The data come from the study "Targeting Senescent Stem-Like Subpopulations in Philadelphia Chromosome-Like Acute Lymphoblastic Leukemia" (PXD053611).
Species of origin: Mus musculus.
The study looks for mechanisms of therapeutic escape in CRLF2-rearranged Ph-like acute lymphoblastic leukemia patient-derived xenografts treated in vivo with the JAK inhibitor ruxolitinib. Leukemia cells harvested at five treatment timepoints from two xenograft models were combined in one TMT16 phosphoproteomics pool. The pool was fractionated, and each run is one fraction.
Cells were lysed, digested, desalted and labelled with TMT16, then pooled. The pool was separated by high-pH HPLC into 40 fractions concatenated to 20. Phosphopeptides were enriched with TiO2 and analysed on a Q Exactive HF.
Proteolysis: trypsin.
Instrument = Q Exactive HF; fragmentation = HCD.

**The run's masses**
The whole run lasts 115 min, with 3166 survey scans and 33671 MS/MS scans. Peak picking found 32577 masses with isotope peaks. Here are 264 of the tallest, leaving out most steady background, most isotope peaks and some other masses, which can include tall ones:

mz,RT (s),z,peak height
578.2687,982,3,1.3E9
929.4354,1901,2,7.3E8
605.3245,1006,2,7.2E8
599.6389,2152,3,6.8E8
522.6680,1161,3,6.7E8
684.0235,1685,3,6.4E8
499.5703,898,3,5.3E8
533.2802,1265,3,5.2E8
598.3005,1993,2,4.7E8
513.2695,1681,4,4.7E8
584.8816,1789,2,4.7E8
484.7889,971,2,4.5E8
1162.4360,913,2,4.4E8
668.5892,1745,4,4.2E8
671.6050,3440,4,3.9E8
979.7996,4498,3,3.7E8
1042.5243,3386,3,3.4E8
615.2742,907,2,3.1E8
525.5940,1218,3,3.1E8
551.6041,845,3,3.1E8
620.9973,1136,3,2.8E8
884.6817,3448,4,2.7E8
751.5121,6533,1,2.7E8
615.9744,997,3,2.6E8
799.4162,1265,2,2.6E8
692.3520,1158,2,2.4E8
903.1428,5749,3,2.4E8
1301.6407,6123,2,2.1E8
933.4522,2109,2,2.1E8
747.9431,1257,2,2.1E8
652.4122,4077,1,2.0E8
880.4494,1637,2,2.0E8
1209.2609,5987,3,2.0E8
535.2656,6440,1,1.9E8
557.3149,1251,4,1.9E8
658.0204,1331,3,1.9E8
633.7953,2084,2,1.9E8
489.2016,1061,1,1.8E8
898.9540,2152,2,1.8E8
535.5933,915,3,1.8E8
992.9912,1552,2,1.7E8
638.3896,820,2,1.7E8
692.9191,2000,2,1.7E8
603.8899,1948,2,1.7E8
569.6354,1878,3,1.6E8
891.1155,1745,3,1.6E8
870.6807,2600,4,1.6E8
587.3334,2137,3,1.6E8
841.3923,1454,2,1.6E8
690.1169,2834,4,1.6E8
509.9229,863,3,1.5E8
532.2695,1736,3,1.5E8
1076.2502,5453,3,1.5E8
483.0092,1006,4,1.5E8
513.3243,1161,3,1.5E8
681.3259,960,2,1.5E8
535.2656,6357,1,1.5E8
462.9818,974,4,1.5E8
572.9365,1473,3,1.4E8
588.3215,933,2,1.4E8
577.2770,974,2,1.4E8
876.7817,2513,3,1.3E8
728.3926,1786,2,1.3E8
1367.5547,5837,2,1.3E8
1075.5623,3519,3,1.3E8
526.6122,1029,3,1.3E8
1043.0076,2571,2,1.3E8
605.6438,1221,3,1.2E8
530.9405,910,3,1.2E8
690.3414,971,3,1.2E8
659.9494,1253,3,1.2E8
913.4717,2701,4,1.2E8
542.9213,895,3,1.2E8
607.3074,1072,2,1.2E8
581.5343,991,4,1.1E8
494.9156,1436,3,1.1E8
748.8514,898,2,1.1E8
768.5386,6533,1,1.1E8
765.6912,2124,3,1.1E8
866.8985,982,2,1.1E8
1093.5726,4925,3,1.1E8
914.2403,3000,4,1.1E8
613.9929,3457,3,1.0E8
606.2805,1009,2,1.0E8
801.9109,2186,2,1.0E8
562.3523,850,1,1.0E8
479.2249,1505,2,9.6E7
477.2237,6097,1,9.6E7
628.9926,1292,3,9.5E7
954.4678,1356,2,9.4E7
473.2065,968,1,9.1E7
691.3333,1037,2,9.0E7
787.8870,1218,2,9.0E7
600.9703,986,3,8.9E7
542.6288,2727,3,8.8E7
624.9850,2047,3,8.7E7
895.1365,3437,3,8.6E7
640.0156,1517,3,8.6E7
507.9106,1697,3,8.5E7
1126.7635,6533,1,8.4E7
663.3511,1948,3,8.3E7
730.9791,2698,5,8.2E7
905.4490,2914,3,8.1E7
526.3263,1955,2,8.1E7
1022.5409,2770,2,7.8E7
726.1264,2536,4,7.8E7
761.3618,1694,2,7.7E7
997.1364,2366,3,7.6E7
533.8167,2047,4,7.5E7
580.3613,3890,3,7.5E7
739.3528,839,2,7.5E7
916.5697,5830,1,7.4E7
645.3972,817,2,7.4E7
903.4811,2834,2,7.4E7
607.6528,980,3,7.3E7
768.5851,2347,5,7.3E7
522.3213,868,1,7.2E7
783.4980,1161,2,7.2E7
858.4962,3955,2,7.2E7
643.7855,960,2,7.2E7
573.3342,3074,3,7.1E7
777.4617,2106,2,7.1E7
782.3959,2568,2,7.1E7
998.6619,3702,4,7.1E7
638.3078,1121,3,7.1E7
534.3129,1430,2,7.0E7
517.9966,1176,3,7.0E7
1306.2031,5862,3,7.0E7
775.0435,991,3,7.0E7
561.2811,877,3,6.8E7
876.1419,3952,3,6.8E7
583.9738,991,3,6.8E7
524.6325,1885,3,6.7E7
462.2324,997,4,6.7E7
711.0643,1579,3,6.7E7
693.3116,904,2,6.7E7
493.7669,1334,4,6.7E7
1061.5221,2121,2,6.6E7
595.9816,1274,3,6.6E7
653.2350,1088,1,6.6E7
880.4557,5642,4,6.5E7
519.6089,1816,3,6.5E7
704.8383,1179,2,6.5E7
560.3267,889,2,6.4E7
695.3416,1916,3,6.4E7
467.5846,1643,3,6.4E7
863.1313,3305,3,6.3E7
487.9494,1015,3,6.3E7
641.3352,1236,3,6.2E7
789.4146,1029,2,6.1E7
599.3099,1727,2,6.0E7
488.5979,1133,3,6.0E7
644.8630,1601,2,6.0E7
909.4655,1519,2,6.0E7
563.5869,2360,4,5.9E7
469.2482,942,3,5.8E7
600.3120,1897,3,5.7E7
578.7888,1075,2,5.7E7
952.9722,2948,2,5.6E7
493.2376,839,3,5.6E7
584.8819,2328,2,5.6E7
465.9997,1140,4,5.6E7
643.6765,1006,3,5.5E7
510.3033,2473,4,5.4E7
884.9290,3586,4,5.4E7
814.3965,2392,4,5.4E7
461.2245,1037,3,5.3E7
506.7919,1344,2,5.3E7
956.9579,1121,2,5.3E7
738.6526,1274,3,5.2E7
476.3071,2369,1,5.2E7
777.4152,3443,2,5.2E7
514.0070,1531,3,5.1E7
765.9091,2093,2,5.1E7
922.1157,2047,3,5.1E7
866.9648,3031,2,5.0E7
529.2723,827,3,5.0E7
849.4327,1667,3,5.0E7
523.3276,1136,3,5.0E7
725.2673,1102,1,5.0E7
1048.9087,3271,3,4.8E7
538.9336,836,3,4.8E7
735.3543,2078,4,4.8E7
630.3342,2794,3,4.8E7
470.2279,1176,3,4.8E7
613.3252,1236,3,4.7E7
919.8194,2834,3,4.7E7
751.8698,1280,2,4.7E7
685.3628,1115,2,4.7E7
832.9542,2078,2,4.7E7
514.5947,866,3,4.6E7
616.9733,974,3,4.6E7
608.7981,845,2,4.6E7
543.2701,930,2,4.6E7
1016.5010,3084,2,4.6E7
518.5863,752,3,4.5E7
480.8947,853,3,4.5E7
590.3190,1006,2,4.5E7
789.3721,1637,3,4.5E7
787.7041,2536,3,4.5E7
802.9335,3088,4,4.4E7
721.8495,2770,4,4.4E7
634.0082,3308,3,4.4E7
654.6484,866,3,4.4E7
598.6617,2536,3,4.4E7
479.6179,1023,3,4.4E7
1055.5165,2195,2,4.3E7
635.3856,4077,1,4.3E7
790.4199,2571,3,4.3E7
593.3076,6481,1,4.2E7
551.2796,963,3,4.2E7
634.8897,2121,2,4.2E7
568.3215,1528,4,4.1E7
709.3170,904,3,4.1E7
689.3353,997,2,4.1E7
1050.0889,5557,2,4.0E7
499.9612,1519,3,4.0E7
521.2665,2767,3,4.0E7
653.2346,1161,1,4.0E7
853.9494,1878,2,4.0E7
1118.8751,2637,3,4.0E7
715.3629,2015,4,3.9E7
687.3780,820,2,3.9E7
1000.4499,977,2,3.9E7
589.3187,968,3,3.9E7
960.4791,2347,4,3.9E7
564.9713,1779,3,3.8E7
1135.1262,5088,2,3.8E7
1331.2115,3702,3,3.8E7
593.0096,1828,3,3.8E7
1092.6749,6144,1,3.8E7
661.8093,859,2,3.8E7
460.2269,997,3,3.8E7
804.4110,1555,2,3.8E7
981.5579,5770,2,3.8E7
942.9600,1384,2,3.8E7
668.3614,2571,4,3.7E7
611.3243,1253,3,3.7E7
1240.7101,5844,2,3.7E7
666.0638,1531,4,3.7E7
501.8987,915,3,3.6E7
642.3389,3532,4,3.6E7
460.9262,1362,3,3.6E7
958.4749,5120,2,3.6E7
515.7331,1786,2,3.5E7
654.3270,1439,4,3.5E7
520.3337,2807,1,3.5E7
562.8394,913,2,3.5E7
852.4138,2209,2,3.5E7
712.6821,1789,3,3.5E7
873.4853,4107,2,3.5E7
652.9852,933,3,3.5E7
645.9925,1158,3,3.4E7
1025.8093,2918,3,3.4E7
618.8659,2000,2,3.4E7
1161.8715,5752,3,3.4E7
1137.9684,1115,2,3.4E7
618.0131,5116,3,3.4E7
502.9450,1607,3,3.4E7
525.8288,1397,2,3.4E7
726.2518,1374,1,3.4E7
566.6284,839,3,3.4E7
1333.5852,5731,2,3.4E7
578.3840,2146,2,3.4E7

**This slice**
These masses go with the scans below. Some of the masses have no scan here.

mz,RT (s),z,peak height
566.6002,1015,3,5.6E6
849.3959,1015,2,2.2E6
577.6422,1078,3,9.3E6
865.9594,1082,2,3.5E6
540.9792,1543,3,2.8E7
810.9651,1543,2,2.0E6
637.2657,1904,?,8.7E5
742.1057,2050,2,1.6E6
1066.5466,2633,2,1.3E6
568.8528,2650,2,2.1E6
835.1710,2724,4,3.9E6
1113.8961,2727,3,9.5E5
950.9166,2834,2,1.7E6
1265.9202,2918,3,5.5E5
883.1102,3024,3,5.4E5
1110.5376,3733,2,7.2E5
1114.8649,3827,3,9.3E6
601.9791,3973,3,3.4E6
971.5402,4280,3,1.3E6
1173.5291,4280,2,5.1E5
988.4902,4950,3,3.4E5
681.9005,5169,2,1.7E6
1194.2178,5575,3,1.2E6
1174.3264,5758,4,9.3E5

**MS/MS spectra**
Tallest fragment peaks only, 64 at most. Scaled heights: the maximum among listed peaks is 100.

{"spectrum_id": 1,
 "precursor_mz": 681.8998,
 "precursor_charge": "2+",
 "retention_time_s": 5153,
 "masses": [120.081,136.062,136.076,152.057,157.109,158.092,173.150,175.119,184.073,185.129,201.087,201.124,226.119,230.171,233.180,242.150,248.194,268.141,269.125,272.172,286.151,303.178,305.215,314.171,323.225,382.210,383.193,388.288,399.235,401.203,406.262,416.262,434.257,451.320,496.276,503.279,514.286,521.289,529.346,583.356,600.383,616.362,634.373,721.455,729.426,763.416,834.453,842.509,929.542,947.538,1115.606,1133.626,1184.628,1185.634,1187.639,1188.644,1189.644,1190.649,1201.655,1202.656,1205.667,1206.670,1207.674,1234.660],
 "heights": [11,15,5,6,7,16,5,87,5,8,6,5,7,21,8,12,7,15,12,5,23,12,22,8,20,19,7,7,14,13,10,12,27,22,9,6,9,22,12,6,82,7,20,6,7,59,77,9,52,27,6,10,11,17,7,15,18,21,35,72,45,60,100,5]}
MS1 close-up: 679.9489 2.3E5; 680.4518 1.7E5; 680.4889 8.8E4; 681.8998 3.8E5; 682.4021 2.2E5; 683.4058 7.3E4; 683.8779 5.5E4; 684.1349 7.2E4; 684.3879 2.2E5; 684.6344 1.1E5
Fragment matches: y1-H2O at 157.109, y1-NH3 at 158.092, y1 at 175.119, internal-AL at 185.129, internal-EA at 201.087, internal-SL at 201.124, internal-LQ at 242.150, y2-NH3 at 286.151, y2 at 303.178, whole tag at 305.215, internal-LEA at 314.171, y3-NH3 at 399.235, internal-SLEA at 401.203, a1 at 406.262, y3 at 416.262, b1 at 434.257, b2-H2O at 503.279, b2 at 521.289, y4 at 529.346, y5-NH3 at 583.356, y5 at 600.383, b3-H2O at 616.362, b3 at 634.373, y6 at 729.426, b4 at 763.416, b5 at 834.453, y7 at 842.509, y8 at 929.542, b6 at 947.538
Candidate: (tmtpro)-ESLEALLQR [0.99]

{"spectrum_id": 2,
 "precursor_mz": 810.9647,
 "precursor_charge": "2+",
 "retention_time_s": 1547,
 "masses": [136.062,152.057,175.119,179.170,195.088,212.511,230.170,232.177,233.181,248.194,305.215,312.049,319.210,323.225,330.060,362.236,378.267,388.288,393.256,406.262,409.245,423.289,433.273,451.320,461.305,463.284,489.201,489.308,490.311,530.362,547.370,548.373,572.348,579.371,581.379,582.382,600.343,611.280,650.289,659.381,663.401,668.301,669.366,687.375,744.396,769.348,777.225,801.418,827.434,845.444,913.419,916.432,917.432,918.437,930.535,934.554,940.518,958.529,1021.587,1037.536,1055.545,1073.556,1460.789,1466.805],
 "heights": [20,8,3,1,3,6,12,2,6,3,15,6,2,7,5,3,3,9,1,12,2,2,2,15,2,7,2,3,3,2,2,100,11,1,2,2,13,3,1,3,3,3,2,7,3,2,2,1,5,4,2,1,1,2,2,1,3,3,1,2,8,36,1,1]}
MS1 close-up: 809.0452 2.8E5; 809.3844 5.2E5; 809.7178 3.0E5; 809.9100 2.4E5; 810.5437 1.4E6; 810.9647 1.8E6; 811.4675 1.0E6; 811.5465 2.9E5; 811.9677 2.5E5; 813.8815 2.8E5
Fragment matches: internal-GH at 195.088, whole tag at 305.215, a1 at 378.267, b1 at 406.262, y1 at 451.320, b2 at 463.284, y2-H2O at 530.362, y2 at 548.373, a3 at 572.348, b3 at 600.343, a4 at 659.381, y3 at 663.401, b4-H2O at 669.366, b4 at 687.375, b5 at 744.396, b6-H2O at 827.434, b6 at 845.444, a7 at 930.535, y6 at 934.554, b7-H2O at 940.518, b7 at 958.529, y7 at 1021.587, b8-H2O at 1055.545, b8 at 1073.556
Candidate: (tmtpro)-TGHSGTLDPK(tmtpro) [0.99]

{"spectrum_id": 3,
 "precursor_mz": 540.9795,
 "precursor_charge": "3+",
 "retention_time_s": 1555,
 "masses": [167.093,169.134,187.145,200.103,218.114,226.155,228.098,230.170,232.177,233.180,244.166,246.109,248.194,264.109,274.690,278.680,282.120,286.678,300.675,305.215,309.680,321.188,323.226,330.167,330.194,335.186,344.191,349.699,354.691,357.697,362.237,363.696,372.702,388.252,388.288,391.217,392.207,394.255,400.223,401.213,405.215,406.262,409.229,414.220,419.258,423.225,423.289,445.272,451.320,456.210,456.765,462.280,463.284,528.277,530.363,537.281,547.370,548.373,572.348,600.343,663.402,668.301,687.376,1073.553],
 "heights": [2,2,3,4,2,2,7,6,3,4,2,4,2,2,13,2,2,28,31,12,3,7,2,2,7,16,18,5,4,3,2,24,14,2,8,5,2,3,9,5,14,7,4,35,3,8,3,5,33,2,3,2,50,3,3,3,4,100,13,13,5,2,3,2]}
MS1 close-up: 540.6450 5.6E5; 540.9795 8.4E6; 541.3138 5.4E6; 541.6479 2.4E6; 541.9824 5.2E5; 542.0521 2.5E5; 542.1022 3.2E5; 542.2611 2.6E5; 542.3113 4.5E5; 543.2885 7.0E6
The same neutral mass as scan 2, in a different charge state and at about the same time. Shared peaks include scan 2's b1, b2, b3, b4, b8, y1, y2 and y3.
Fragment matches: internal-SGT-H2O at 228.098, internal-SGT at 246.109, internal-GHS-H2O at 264.109, y2^2 at 274.690, internal-GHS at 282.120, b3^2 at 300.675, whole tag at 305.215, internal-TLD at 330.167, b4-H2O^2 at 335.186, b4^2 at 344.191, b5-H2O^2 at 363.696, b5^2 at 372.702, b1 at 406.262, b6-H2O^2 at 414.220, b6^2 at 423.225, b2-H2O at 445.272, y1 at 451.320, b2 at 463.284, b8-H2O^2 at 528.277, y2-H2O at 530.363, b8^2 at 537.281, y2 at 548.373, a3 at 572.348, b3 at 600.343, y3 at 663.402, b4 at 687.376, b8 at 1073.553
Candidate: (tmtpro)-TGHSGTLDPK(tmtpro) [0.99]

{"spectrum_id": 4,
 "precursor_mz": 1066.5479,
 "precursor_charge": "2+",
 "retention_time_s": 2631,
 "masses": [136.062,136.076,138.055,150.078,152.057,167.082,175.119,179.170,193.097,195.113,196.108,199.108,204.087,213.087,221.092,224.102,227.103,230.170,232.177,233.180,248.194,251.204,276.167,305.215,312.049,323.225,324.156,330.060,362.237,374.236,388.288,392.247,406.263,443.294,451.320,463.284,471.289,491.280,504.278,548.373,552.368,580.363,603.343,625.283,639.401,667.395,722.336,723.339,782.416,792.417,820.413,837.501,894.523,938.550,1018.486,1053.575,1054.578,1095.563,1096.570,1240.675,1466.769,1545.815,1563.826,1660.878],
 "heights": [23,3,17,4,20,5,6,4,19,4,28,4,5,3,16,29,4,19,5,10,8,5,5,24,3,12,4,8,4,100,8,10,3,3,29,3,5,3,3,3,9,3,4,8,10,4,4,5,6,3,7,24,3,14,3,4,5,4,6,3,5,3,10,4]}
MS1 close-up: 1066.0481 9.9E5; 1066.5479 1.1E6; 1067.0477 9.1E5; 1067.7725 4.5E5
Fragment matches: whole tag at 305.215, b1 at 362.237, y1 at 451.320, a2 at 463.284, b2 at 491.280, y2 at 580.363, y3 at 667.395, a5 at 792.417, b5 at 820.413
Candidate: (tmtpro)-GESNQMNLDTASEK(tmtpro) [0.90]

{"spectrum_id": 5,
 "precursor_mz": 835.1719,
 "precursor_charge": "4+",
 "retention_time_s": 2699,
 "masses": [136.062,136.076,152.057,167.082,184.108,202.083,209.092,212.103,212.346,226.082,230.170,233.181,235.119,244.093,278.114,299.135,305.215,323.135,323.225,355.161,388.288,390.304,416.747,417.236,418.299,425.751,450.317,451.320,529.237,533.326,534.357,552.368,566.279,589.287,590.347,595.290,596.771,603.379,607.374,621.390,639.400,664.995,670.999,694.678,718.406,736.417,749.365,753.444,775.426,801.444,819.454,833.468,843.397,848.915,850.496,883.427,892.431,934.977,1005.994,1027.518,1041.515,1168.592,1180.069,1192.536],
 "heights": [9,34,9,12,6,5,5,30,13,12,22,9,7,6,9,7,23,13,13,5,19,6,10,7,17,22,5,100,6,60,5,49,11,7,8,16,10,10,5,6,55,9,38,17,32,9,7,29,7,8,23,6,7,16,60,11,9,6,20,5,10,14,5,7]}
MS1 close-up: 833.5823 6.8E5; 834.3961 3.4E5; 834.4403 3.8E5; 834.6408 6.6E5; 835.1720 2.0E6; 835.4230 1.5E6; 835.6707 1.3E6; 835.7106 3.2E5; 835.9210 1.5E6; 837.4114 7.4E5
Fragment matches: immonium Y at 136.076, internal-PN-CO at 184.108, internal-NS at 202.083, internal-PN at 212.103, internal-PH at 235.119, internal-QD at 244.093, internal-YN at 278.114, internal-PNS at 299.135, whole tag at 305.215, a1 at 390.304, y5-H2O^2 at 416.747, y5-NH3^2 at 417.236, b1 at 418.299, y5^2 at 425.751, y1 at 451.320, internal-DERQ at 529.237, b2 at 533.326, y2-H2O at 534.357, y2 at 552.368, b12^3 at 566.279, b3 at 590.347, b13^3 at 595.290, y3-H2O at 621.390, y3 at 639.400, b15^3 at 670.999, b16^3 at 694.678, b4 at 718.406, y4-NH3 at 736.417, y4 at 753.444, b5-H2O at 801.444, b5 at 819.454, y5-NH3 at 833.468, b12^2 at 848.915, y5 at 850.496, b13-H2O^2 at 883.427, b13^2 at 892.431, b15^2 at 1005.994, b16^2 at 1041.515, b8 at 1168.592, b18^2 at 1180.069
Candidate: (tmtpro)-LDGQTPHDERQDSINAYNEPNSTK(tmtpro) [0.99]

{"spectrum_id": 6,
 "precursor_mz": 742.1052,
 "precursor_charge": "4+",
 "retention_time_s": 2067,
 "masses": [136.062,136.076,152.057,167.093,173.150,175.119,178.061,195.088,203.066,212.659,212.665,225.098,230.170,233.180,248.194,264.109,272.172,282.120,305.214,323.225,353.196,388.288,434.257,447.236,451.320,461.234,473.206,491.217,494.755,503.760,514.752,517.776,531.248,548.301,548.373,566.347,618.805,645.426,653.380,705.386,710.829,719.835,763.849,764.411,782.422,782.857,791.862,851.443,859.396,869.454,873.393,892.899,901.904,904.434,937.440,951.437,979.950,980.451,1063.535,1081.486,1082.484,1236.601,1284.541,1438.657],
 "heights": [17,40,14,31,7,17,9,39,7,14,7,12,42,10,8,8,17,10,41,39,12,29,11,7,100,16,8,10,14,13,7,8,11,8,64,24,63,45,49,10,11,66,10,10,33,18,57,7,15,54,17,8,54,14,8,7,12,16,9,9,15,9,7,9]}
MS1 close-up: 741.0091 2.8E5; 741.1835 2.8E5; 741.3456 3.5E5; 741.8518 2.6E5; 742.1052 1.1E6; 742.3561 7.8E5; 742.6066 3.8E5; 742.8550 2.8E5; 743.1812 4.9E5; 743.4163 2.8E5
Fragment matches: immonium Y at 136.076, internal-GH-CO at 167.093, internal-GH at 195.088, internal-DS at 203.066, internal-HS at 225.098, internal-GHS-H2O at 264.109, internal-GHS at 282.120, whole tag at 305.214, b3^2 at 353.196, b1 at 434.257, y1 at 451.320, b5^2 at 461.234, y6-H2O^2 at 494.755, y6^2 at 503.760, b6^2 at 517.776, y2 at 566.347, b8^2 at 618.805, y3 at 653.380, b3 at 705.386, b10-H2O^2 at 710.829, b10^2 at 719.835, y4-H2O at 764.411, y4 at 782.422, b12-H2O^2 at 782.857, b12^2 at 791.862, y5-H2O at 851.443, y5 at 869.454, b13^2 at 873.393, b14-H2O^2 at 892.899, b14^2 at 901.904, b5-NH3 at 904.434, b15^2 at 951.437, b16^2 at 979.950, b16^2 iso1 at 980.451, y7 at 1063.535, b8 at 1236.601, b10 at 1438.657
Candidate: (tmtpro)-ERDSELSDSDSGYGVGHSESDK(tmtpro) via the M+1 peak [0.99]

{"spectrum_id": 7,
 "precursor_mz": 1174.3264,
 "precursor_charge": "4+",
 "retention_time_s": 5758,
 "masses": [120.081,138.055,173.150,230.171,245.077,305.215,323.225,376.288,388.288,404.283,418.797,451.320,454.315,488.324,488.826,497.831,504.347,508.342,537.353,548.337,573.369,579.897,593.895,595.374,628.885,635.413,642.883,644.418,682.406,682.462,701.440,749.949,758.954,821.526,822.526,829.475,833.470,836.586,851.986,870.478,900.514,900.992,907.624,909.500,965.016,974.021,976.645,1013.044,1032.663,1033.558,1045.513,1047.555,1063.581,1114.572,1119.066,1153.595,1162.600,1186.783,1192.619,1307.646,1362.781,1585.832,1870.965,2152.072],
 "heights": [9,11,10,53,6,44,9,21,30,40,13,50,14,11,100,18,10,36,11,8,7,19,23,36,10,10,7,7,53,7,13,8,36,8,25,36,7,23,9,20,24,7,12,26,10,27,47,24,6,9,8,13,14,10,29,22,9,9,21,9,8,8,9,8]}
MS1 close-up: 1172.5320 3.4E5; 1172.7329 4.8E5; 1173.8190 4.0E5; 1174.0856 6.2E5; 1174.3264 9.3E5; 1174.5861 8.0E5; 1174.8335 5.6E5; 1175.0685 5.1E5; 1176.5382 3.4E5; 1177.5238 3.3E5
Fragment matches: immonium F at 120.081, internal-ED at 245.077, whole tag at 305.215, a1 at 376.288, b1 at 404.283, b2^2 at 418.797, y1 at 451.320, b3^2 at 454.315, b4-H3PO4^2 at 488.826, internal-K(tmtpro)A at 504.347, y2 at 508.342, b5-H3PO4^2 at 537.353, internal-DK(tmtpro) at 548.337, b6-H3PO4^2 at 593.895, y3 at 595.374, b6^2 at 642.883, b7-H3PO4^2 at 644.418, y4 at 682.406, b8-H3PO4^2 at 701.440, b9-H3PO4^2 at 758.954, y5 at 829.475, b2 at 836.586, b11-H3PO4^2 at 851.986, y10^2 at 870.478, y6 at 900.514, b3 at 907.624, b12-H3PO4^2 at 909.500, b13-H3PO4^2 at 974.021, b4-H3PO4 at 976.645, y13^2 at 1013.044, b14-H3PO4^2 at 1047.555, y7 at 1063.581, y16-H3PO4^2 at 1153.595, b6-H3PO4 at 1186.783, y8 at 1192.619, y9 at 1307.646
Candidate: (tmtpro)-VK(tmtpro)AS(ph)PITNDGEDEFVPS(ph)DGLDK(tmtpro)DEYAFSSGK(tmtpro) [0.99]

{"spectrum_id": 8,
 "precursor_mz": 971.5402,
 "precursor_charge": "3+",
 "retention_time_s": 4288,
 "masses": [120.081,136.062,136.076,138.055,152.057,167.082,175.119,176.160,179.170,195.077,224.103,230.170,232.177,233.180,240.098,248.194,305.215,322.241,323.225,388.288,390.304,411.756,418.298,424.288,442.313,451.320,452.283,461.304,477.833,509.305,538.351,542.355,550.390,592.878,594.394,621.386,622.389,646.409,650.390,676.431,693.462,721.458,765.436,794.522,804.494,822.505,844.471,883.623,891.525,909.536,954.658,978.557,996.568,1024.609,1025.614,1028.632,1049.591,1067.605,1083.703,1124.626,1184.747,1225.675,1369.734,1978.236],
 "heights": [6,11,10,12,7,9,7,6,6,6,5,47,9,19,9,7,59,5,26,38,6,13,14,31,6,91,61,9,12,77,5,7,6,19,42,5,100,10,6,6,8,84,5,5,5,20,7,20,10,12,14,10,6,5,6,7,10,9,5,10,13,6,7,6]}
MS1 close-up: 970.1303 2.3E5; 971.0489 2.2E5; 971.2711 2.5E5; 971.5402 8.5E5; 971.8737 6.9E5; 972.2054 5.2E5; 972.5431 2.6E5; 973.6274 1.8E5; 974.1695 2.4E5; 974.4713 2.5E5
Fragment matches: immonium F at 120.081, whole tag at 305.215, a1 at 424.288, y2^2 at 442.313, y1 at 451.320, b1 at 452.283, y3^2 at 477.833, b2 at 509.305, y4^2 at 542.355, y5^2 at 592.878, a3 at 594.394, b3 at 622.389, y6^2 at 650.390, a4 at 693.462, b4 at 721.458, y8^2 at 765.436, b5-H2O at 804.494, b5 at 822.505, y10^2 at 844.471, y2 at 883.623, b6-H2O at 891.525, b6 at 909.536, y3 at 954.658, b7-H2O at 978.557, b7 at 996.568, b8-H2O at 1049.591, b8 at 1067.605, y4 at 1083.703, b9 at 1124.626, y5 at 1184.747, b10 at 1225.675
Candidate: (tmtpro)-FGIVTSSAGTGTTEDTEAK(tmtpro)K(tmtpro) [0.99]

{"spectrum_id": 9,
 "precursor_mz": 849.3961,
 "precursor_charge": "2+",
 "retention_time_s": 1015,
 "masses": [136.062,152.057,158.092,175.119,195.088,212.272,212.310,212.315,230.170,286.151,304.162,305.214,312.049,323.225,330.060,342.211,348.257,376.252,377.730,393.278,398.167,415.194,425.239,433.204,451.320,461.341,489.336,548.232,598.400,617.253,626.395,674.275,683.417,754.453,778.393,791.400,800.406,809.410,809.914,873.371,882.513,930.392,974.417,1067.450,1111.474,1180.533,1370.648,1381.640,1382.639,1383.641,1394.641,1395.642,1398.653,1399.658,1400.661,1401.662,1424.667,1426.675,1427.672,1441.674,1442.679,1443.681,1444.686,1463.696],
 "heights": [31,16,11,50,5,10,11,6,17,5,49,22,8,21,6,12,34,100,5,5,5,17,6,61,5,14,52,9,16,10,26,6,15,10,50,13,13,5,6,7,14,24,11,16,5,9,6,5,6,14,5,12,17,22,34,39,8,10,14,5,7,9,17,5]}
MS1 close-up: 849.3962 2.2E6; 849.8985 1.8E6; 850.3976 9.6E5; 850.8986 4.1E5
Fragment matches: y1-NH3 at 158.092, y1 at 175.119, internal-HG at 195.088, y2-H2O at 286.151, y2 at 304.162, whole tag at 305.214, a1 at 348.257, b1 at 376.252, y3-H2O at 415.194, y3 at 433.204, a2 at 461.341, b2 at 489.336, y4 at 548.232, a3 at 598.400, y5-H3PO4 at 617.253, b3 at 626.395, b4 at 683.417, b5 at 754.453, prec-H3PO4^2 at 800.406, b6 at 882.513, y9-H3PO4 at 974.417, y10-H3PO4 at 1111.474
Candidate: (tmtpro)-ALHGAQTS(ph)DEER [0.95]

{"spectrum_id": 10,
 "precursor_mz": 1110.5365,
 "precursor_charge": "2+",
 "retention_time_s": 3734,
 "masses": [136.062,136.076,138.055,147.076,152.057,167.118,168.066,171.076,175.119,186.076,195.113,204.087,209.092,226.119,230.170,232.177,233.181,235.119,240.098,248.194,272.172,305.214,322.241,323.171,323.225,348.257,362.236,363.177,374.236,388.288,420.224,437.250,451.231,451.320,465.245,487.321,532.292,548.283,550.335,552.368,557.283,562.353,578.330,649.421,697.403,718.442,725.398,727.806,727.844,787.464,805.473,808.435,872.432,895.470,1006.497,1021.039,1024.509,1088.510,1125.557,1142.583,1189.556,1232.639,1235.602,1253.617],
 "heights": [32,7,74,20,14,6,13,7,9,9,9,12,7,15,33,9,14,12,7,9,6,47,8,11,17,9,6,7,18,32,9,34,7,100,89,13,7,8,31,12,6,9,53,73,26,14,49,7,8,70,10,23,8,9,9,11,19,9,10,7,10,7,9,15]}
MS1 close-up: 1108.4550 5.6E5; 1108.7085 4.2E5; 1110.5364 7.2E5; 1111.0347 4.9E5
Fragment matches: whole tag at 305.214, a1 at 437.250, y1 at 451.320, b1 at 465.245, a2 at 550.335, y2 at 552.368, b2 at 578.330, y3 at 649.421, a3 at 697.403, y4-H3PO4 at 718.442, b3 at 725.398, y5-H3PO4 at 805.473, b4-CH4SO at 808.435, b4 at 872.432, b5-CH4SO at 895.470, b6-CH4SO at 1024.509, b6 at 1088.510, b7-CH4SO at 1125.557, b7 at 1189.556, b8-CH4SO at 1253.617
Candidate: (tmtpro)-C(cam)IFM(ox)SETQSS(ph)PTK(tmtpro) [0.95]

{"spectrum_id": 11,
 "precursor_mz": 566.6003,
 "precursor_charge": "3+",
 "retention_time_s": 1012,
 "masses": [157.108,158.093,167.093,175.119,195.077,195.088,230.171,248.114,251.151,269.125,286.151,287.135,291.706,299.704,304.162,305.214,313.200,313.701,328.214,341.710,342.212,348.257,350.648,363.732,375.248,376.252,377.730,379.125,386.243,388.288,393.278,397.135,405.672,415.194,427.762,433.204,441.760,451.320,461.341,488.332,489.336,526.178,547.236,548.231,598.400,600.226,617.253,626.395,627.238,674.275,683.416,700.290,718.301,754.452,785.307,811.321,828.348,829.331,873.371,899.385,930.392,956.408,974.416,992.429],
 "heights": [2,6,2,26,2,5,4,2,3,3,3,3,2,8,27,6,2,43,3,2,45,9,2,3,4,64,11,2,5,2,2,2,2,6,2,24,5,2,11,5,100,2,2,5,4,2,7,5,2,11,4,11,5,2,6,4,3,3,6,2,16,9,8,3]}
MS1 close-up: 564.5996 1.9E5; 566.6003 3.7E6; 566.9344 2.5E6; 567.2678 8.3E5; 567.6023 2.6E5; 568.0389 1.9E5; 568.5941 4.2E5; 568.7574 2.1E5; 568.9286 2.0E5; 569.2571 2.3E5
Same neutral mass as scan 9, in a different charge state and at about the same time. Shared peaks include scan 9's b2, b3, b4, b5, y1, y2, y3 and y4.
Fragment matches: y1-H2O at 157.108, y1-NH3 at 158.093, internal-HG-CO at 167.093, y1 at 175.119, internal-HG at 195.088, internal-LH at 251.151, y2-H2O at 286.151, y2-NH3 at 287.135, y2 at 304.162, whole tag at 305.214, b3^2 at 313.701, b4^2 at 342.212, a1 at 348.257, b1 at 376.252, b5^2 at 377.730, y3-H2O at 415.194, y3 at 433.204, b6^2 at 441.760, a2 at 461.341, b2 at 489.336, y4 at 548.231, a3 at 598.400, y5-H3PO4 at 617.253, b3 at 626.395, b4 at 683.416, y6-H3PO4 at 718.301, b5 at 754.452, y9-H3PO4 at 974.416
Candidate: (tmtpro)-ALHGAQTS(ph)DEER [0.80]; or (tmtpro)-ALHGAQT(ph)SDEER [0.15]
Same sequence; the site is what is uncertain.

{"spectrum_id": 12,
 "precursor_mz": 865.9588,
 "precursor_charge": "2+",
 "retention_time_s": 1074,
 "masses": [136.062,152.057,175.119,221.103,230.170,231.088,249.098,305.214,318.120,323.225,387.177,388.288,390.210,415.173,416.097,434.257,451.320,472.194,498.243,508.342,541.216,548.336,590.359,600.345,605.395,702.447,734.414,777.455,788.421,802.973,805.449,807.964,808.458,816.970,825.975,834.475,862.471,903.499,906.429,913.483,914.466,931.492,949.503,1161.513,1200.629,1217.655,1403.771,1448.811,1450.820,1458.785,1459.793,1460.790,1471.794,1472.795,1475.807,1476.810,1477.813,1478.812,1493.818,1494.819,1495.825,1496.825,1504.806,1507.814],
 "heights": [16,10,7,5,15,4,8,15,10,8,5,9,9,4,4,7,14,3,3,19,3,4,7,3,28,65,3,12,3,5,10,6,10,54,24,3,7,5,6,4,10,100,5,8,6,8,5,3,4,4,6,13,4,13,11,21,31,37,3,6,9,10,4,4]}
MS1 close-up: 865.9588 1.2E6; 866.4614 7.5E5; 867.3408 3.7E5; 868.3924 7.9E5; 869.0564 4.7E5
Fragment matches: whole tag at 305.214, b1 at 434.257, y1 at 451.320, y2 at 508.342, b2 at 590.359, y10-H3PO4^2 at 600.345, y3 at 605.395, y4 at 702.447, b4 at 734.414, a5 at 777.455, b5-NH3 at 788.421, b5 at 805.449, prec-H3PO4^2 at 816.970, a6 at 834.475, b6 at 862.471, b7-H3PO4 at 931.492
Candidate: (tmtpro)-ERSGAGS(ph)PPGK(tmtpro) [0.99]

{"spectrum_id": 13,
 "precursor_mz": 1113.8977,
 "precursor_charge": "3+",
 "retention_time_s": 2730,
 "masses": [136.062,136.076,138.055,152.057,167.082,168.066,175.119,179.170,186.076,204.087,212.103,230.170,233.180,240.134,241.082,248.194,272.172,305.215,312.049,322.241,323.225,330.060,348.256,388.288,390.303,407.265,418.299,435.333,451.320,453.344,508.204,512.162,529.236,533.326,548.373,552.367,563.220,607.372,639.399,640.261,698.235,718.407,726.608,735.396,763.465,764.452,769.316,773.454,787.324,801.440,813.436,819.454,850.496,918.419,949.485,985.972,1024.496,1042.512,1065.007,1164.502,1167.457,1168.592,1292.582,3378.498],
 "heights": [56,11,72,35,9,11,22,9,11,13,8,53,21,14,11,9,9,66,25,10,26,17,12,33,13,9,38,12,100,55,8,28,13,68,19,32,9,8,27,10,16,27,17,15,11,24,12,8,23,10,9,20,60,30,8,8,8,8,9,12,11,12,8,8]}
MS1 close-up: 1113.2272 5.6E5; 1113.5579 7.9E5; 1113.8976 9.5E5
Fragment matches: immonium Y at 136.076, whole tag at 305.215, a1 at 390.303, b1 at 418.299, y1 at 451.320, internal-DERQ at 529.236, b2 at 533.326, y2 at 552.367, y3 at 639.399, b4 at 718.407, b5-H2O at 801.440, b5 at 819.454, y5 at 850.496, b8 at 1168.592
Candidate: (tmtpro)-LDGQTPHDERQDSINAYNEPNSTK(tmtpro) via the M+2 peak [0.85]

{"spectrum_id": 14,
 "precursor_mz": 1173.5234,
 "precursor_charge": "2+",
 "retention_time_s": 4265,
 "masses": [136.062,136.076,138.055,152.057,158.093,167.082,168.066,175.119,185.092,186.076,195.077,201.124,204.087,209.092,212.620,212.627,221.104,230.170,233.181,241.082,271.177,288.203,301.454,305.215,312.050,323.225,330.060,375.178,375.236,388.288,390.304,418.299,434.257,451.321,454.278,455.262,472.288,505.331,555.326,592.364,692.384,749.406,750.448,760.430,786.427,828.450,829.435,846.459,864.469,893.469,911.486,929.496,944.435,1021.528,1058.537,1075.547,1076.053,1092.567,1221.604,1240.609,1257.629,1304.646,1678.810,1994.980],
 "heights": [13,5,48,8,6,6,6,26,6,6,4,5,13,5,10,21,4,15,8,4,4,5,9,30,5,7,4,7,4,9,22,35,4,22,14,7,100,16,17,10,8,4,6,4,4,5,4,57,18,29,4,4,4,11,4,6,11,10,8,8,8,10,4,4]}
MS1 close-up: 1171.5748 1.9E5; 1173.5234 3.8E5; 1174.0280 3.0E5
Fragment matches: y1-NH3 at 158.093, internal-PS-H2O at 167.082, y1 at 175.119, internal-PS at 185.092, internal-SL at 201.124, y2-NH3 at 271.177, y2 at 288.203, whole tag at 305.215, y3 at 375.236, a1 at 390.304, b1 at 418.299, y4-H2O at 454.278, y4-NH3 at 455.262, y4 at 472.288, b2 at 505.331, y5-H3PO4 at 555.326, b3 at 592.364, y6-H3PO4 at 692.384, y7-H3PO4 at 749.406, b4-H2O at 760.430, y8-H3PO4 at 846.459, b5 at 893.469, y8 at 944.435, b6 at 1021.528, b7-NH3 at 1075.547, b7 at 1092.567, b8 at 1221.604, b9-H3PO4 at 1304.646
Candidate: (tmtpro)-LSSWDQAET(ph)PGHT(ph)PSLR [0.90]

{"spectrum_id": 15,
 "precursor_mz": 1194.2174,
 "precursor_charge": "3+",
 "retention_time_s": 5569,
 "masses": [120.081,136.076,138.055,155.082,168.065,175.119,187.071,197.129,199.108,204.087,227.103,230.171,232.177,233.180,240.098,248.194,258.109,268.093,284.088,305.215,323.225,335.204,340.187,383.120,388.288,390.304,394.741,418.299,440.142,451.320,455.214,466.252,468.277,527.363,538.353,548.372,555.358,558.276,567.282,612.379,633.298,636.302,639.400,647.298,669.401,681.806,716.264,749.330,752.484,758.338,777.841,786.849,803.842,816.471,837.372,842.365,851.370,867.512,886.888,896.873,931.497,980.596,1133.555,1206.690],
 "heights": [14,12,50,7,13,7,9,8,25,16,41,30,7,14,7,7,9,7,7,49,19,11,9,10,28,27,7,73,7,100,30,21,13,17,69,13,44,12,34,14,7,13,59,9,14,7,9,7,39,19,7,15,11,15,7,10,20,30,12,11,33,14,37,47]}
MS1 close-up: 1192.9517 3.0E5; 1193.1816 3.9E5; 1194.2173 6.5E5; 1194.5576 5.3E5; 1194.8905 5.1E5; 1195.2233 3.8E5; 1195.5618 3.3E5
Fragment matches: immonium F at 120.081, internal-GE at 187.071, internal-EP-CO at 199.108, internal-EP at 227.103, internal-GEA-H2O at 240.098, internal-GEA at 258.109, whole tag at 305.215, b4^2 at 335.204, internal-PEL at 340.187, a1 at 390.304, b1 at 418.299, y1 at 451.320, internal-PELD at 455.214, b6^2 at 466.252, a2 at 527.363, y2 at 538.353, b2 at 555.358, b8-H2O^2 at 558.276, b8^2 at 567.282, b3 at 612.379, y3 at 639.400, b9^2 at 647.298, b4 at 669.401, b10-H3PO4^2 at 681.806, y4 at 752.484, b12-H3PO4^2 at 803.842, b5 at 816.471, y5 at 867.512, b14-H3PO4^2 at 896.873, b6 at 931.497, y6 at 980.596, b8 at 1133.555, y8 at 1206.690
Candidate: (tmtpro)-LHGGFDSDC(cam)S(ph)EDGEALNGEPELDLTSK(tmtpro) [0.98]

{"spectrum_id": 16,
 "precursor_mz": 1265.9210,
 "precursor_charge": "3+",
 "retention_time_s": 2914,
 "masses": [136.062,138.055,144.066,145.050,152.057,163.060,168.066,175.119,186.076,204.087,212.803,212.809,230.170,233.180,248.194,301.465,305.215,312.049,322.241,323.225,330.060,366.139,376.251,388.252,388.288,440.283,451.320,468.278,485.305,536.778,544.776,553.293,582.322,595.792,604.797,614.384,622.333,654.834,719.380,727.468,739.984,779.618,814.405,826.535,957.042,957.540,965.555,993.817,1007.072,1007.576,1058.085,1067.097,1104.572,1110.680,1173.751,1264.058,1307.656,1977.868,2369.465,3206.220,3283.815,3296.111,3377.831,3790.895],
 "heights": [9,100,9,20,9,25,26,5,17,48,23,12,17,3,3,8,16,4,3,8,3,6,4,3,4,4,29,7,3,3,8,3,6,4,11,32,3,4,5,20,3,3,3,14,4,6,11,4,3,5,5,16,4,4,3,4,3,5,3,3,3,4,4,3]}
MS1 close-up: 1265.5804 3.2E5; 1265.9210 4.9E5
Fragment matches: ox HexNAc fragment at 138.055, ox HexNAc fragment at 144.066, ox HexNAc-2H2O at 168.066, ox HexNAc-H2O at 186.076, ox HexNAc at 204.087, whole tag at 305.215, ox HexHexNAc at 366.139, a1 at 440.283, y1 at 451.320, b1 at 468.278, b2 at 582.322, y2 at 614.384, b3 at 719.380, y3 at 727.468, y4 at 826.535, Y0^2 at 965.555, Y1^2 at 1067.097, b7 at 1104.572, y7 at 1110.680
Candidate: (tmtpro)-YN(HexNAc2Hex9)HTGQVVIYK(tmtpro) via the M+1 peak [0.90]

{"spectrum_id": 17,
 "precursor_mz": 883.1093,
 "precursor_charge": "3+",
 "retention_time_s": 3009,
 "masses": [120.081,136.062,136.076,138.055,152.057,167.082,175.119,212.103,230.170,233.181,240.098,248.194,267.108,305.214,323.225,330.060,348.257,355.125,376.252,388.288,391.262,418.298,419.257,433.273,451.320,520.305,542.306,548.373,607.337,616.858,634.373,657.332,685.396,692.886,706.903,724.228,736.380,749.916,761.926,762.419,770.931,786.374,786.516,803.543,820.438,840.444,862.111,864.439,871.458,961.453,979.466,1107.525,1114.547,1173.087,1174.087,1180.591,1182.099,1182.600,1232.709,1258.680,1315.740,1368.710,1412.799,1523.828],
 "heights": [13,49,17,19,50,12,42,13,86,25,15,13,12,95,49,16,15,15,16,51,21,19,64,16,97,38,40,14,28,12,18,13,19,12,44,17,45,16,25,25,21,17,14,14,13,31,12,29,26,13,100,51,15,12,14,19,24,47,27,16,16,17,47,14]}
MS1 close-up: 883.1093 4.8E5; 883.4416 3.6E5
Fragment matches: whole tag at 305.214, a1 at 391.262, b1 at 419.257, y1 at 451.320, b2 at 520.305, b3 at 607.337, b4 at 736.380, y4-CH4SO at 803.543, b5 at 864.439, b6-H2O at 961.453, b6 at 979.466, b7 at 1107.525, y8-CH4SO at 1232.709
Candidate: (tmtpro)-NTSEQDQPM(ox)GGWEM(ox)IRK(tmtpro) [0.95]

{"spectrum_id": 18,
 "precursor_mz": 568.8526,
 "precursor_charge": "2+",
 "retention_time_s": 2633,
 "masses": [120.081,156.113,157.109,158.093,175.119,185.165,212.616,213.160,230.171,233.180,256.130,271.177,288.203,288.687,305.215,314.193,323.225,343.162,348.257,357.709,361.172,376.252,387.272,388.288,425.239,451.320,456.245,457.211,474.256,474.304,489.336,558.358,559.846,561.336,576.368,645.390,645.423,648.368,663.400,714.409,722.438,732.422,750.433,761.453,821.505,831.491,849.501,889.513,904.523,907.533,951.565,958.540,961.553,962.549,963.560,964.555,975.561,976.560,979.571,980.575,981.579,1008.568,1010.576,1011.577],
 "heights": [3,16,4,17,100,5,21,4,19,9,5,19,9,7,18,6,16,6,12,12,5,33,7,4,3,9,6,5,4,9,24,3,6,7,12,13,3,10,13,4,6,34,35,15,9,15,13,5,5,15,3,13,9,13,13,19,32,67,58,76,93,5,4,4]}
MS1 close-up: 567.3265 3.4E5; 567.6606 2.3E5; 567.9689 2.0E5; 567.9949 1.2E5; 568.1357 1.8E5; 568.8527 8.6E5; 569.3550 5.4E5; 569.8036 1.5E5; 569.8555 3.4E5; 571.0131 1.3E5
Fragment matches: y1-H2O at 157.109, y1-NH3 at 158.093, y1 at 175.119, y2-NH3 at 271.177, y2 at 288.203, whole tag at 305.215, a1 at 348.257, internal-SSSV at 361.172, b1 at 376.252, y3 at 387.272, y4 at 474.304, b2 at 489.336, b3-H2O at 558.358, prec-H2O^2 at 559.846, y5 at 561.336, b3 at 576.368, b4-H2O at 645.390, y6 at 648.368, b4 at 663.400, a5 at 722.438, b5-H2O at 732.422, b5 at 750.433, y7 at 761.453, a6 at 821.505, b6-H2O at 831.491, b6 at 849.501
Candidate: (tmtpro)-ALSSSVIR [0.99]

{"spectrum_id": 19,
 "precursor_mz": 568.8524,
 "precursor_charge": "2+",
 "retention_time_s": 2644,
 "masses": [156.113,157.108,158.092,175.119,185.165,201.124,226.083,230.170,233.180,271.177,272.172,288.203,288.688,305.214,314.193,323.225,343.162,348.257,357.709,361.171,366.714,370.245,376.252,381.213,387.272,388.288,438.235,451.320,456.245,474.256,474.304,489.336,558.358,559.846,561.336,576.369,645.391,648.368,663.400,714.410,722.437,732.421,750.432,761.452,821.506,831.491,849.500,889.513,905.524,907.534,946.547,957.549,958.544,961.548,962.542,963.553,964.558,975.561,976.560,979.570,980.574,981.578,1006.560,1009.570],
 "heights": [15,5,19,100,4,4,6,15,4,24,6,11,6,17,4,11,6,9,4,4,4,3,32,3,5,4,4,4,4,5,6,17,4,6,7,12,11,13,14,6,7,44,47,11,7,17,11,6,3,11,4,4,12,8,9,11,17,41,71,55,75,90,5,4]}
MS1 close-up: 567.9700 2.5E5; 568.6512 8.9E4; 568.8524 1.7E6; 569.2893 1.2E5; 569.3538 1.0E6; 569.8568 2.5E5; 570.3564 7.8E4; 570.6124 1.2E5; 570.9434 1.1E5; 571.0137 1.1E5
The same precursor as scan 18 and at about the same time. The peaks in common include scan 18's b6, y1, y2, y3, y4, y5, y6 and y7.
Fragment matches: y1-H2O at 157.108, y1-NH3 at 158.092, y1 at 175.119, internal-LS at 201.124, y2-NH3 at 271.177, y2 at 288.203, whole tag at 305.214, a1 at 348.257, internal-SSSV at 361.171, y3-NH3 at 370.245, b1 at 376.252, y3 at 387.272, y4 at 474.304, b2 at 489.336, b3-H2O at 558.358, prec-H2O^2 at 559.846, y5 at 561.336, b3 at 576.369, b4-H2O at 645.391, y6 at 648.368, b4 at 663.400, a5 at 722.437, b5-H2O at 732.421, b5 at 750.432, y7 at 761.452, a6 at 821.506, b6-H2O at 831.491, b6 at 849.500
Candidate: (tmtpro)-ALSSSVIR [0.99]

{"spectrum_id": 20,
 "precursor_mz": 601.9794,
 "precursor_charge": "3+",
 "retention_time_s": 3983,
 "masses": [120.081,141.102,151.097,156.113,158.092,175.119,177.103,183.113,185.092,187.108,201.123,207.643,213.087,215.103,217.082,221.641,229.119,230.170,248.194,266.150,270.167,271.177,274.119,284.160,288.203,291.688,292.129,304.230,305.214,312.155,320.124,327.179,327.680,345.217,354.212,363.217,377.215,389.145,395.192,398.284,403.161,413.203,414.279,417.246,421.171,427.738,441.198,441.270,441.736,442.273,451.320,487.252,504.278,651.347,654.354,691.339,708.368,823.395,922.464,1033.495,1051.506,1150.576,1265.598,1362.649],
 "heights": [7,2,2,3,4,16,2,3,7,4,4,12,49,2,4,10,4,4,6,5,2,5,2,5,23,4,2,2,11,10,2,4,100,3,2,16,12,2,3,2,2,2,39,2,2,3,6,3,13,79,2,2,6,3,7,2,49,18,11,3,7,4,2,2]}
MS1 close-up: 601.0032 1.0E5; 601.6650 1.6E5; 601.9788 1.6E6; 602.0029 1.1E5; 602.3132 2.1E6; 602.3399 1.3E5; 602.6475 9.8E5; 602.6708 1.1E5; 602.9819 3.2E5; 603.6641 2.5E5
Fragment matches: immonium F at 120.081, y1-NH3 at 158.092, y1 at 175.119, internal-PD-CO at 185.092, internal-DV-CO at 187.108, internal-VE-CO at 201.123, internal-PD at 213.087, internal-DV at 215.103, internal-SE at 217.082, b1^2 at 221.641, internal-VE at 229.119, b2^2 at 270.167, y2-NH3 at 271.177, internal-GFS-H2O at 274.119, y2 at 288.203, internal-GFS at 292.129, whole tag at 305.214, internal-PDV at 312.155, internal-DGF at 320.124, b3^2 at 327.680, b4^2 at 377.215, a1 at 414.279, y3 at 417.246, internal-GFSE at 421.171, internal-PDVE at 441.198, b5^2 at 441.736, b1 at 442.273, y4-NH3 at 487.252, y4 at 504.278, y5 at 651.347, b3 at 654.354, y6-NH3 at 691.339, y6 at 708.368, y7 at 823.395, y8 at 922.464, y9-H2O at 1033.495, y9 at 1051.506, y10 at 1150.576, y11 at 1265.598, y12 at 1362.649
Candidate: (tmtpro)-HPDVEVDGFSELR [0.99]

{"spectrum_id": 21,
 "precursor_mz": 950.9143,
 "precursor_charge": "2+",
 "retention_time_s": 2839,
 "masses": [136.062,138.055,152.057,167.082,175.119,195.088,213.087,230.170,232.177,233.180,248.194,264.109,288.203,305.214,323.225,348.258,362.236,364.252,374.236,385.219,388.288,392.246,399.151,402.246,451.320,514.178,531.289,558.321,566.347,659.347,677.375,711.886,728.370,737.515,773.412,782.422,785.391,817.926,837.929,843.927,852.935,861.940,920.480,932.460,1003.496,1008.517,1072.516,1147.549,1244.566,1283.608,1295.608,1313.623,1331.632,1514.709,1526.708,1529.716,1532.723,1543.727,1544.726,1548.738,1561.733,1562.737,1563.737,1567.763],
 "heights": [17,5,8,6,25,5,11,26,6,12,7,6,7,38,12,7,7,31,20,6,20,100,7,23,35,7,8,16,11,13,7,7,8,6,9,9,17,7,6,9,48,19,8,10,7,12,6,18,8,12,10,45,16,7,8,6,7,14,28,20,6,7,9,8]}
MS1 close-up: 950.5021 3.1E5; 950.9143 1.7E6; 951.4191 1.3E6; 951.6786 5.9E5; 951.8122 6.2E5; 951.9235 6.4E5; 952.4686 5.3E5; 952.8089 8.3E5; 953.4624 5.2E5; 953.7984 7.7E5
Fragment matches: y1 at 175.119, y2 at 288.203, whole tag at 305.214, y3-NH3 at 385.219, y3 at 402.246, y4 at 531.289, b3-H3PO4 at 558.321, y5 at 659.347, y6-H3PO4 at 728.370, b6-H3PO4 at 773.412, y7-H3PO4 at 785.391, b7-H3PO4 at 920.480, y8-H3PO4 at 932.460, y9-H3PO4 at 1003.496, y11-H3PO4 at 1147.549, y13-H3PO4 at 1331.632
Candidate: (tmtpro)-S(ph)PSGSAFGS(ph)QENLR [0.65]; or (tmtpro)-SPS(ph)GSAFGS(ph)QENLR [0.35]
Same sequence; the site is what is uncertain.

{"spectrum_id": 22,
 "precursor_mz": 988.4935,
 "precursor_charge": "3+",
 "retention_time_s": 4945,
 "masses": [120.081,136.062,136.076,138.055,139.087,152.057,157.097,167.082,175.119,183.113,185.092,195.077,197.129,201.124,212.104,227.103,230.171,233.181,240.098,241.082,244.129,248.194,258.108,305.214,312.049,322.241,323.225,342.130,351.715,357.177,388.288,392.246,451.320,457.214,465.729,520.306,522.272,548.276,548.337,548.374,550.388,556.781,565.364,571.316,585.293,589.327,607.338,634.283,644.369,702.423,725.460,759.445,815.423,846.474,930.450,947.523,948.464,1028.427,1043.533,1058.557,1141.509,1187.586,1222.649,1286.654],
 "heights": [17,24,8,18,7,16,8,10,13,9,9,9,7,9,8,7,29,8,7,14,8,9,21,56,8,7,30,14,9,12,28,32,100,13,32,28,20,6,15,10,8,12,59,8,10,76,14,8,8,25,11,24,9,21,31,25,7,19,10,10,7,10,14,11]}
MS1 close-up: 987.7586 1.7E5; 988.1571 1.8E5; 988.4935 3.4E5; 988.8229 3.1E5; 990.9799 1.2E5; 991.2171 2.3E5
Fragment matches: immonium F at 120.081, internal-GV at 157.097, internal-LS-H2O at 183.113, internal-LS at 201.124, internal-PE at 227.103, internal-QE-H2O at 240.098, internal-SGV at 244.129, internal-QE at 258.108, whole tag at 305.214, internal-PED at 342.130, y3^2 at 351.715, internal-VQE at 357.177, b1 at 392.246, y1 at 451.320, b2 at 520.306, y2-NH3 at 548.337, y2 at 565.364, b3-H3PO4 at 589.327, y3 at 702.423, y4 at 759.445, b5-H3PO4 at 815.423, y5 at 846.474, b6-H3PO4 at 930.450, y6 at 947.523, b6 at 1028.427, b7-H3PO4 at 1043.533, y7-NH3 at 1058.557, b7 at 1141.509, b9-H3PO4 at 1187.586, y8 at 1222.649, b10-H3PO4 at 1286.654
Candidate: (tmtpro)-SQS(ph)PEDLSGVQEVFQTSGHNK(tmtpro) via the M+1 peak [0.99]

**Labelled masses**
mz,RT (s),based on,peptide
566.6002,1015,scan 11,(tmtpro)-ALHGAQTS(ph)DEER (site uncertain)
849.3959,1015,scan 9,(tmtpro)-ALHGAQTS(ph)DEER
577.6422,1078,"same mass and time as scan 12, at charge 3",(tmtpro)-ERSGAGS(ph)PPGK(tmtpro)
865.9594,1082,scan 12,(tmtpro)-ERSGAGS(ph)PPGK(tmtpro)
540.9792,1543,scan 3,(tmtpro)-TGHSGTLDPK(tmtpro)
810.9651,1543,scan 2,(tmtpro)-TGHSGTLDPK(tmtpro)
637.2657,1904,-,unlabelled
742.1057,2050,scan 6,(tmtpro)-ERDSELSDSDSGYGVGHSESDK(tmtpro) via the M+1 peak
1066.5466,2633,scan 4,(tmtpro)-GESNQMNLDTASEK(tmtpro)
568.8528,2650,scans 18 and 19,(tmtpro)-ALSSSVIR
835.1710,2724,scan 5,(tmtpro)-LDGQTPHDERQDSINAYNEPNSTK(tmtpro)
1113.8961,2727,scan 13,(tmtpro)-LDGQTPHDERQDSINAYNEPNSTK(tmtpro) via the M+2 peak
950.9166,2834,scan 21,(tmtpro)-S(ph)PSGSAFGS(ph)QENLR (site uncertain)
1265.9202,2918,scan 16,(tmtpro)-YN(HexNAc2Hex9)HTGQVVIYK(tmtpro) via the M+1 peak
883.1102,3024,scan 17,(tmtpro)-NTSEQDQPM(ox)GGWEM(ox)IRK(tmtpro)
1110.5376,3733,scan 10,(tmtpro)-C(cam)IFM(ox)SETQSS(ph)PTK(tmtpro)
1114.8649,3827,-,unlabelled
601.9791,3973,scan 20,(tmtpro)-HPDVEVDGFSELR
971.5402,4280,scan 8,(tmtpro)-FGIVTSSAGTGTTEDTEAK(tmtpro)K(tmtpro)
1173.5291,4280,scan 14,(tmtpro)-LSSWDQAET(ph)PGHT(ph)PSLR
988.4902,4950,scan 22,(tmtpro)-SQS(ph)PEDLSGVQEVFQTSGHNK(tmtpro) via the M+1 peak
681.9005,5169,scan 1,(tmtpro)-ESLEALLQR
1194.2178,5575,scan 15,(tmtpro)-LHGGFDSDC(cam)S(ph)EDGEALNGEPELDLTSK(tmtpro)
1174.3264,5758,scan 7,(tmtpro)-VK(tmtpro)AS(ph)PITNDGEDEFVPS(ph)DGLDK(tmtpro)DEYAFSSGK(tmtpro)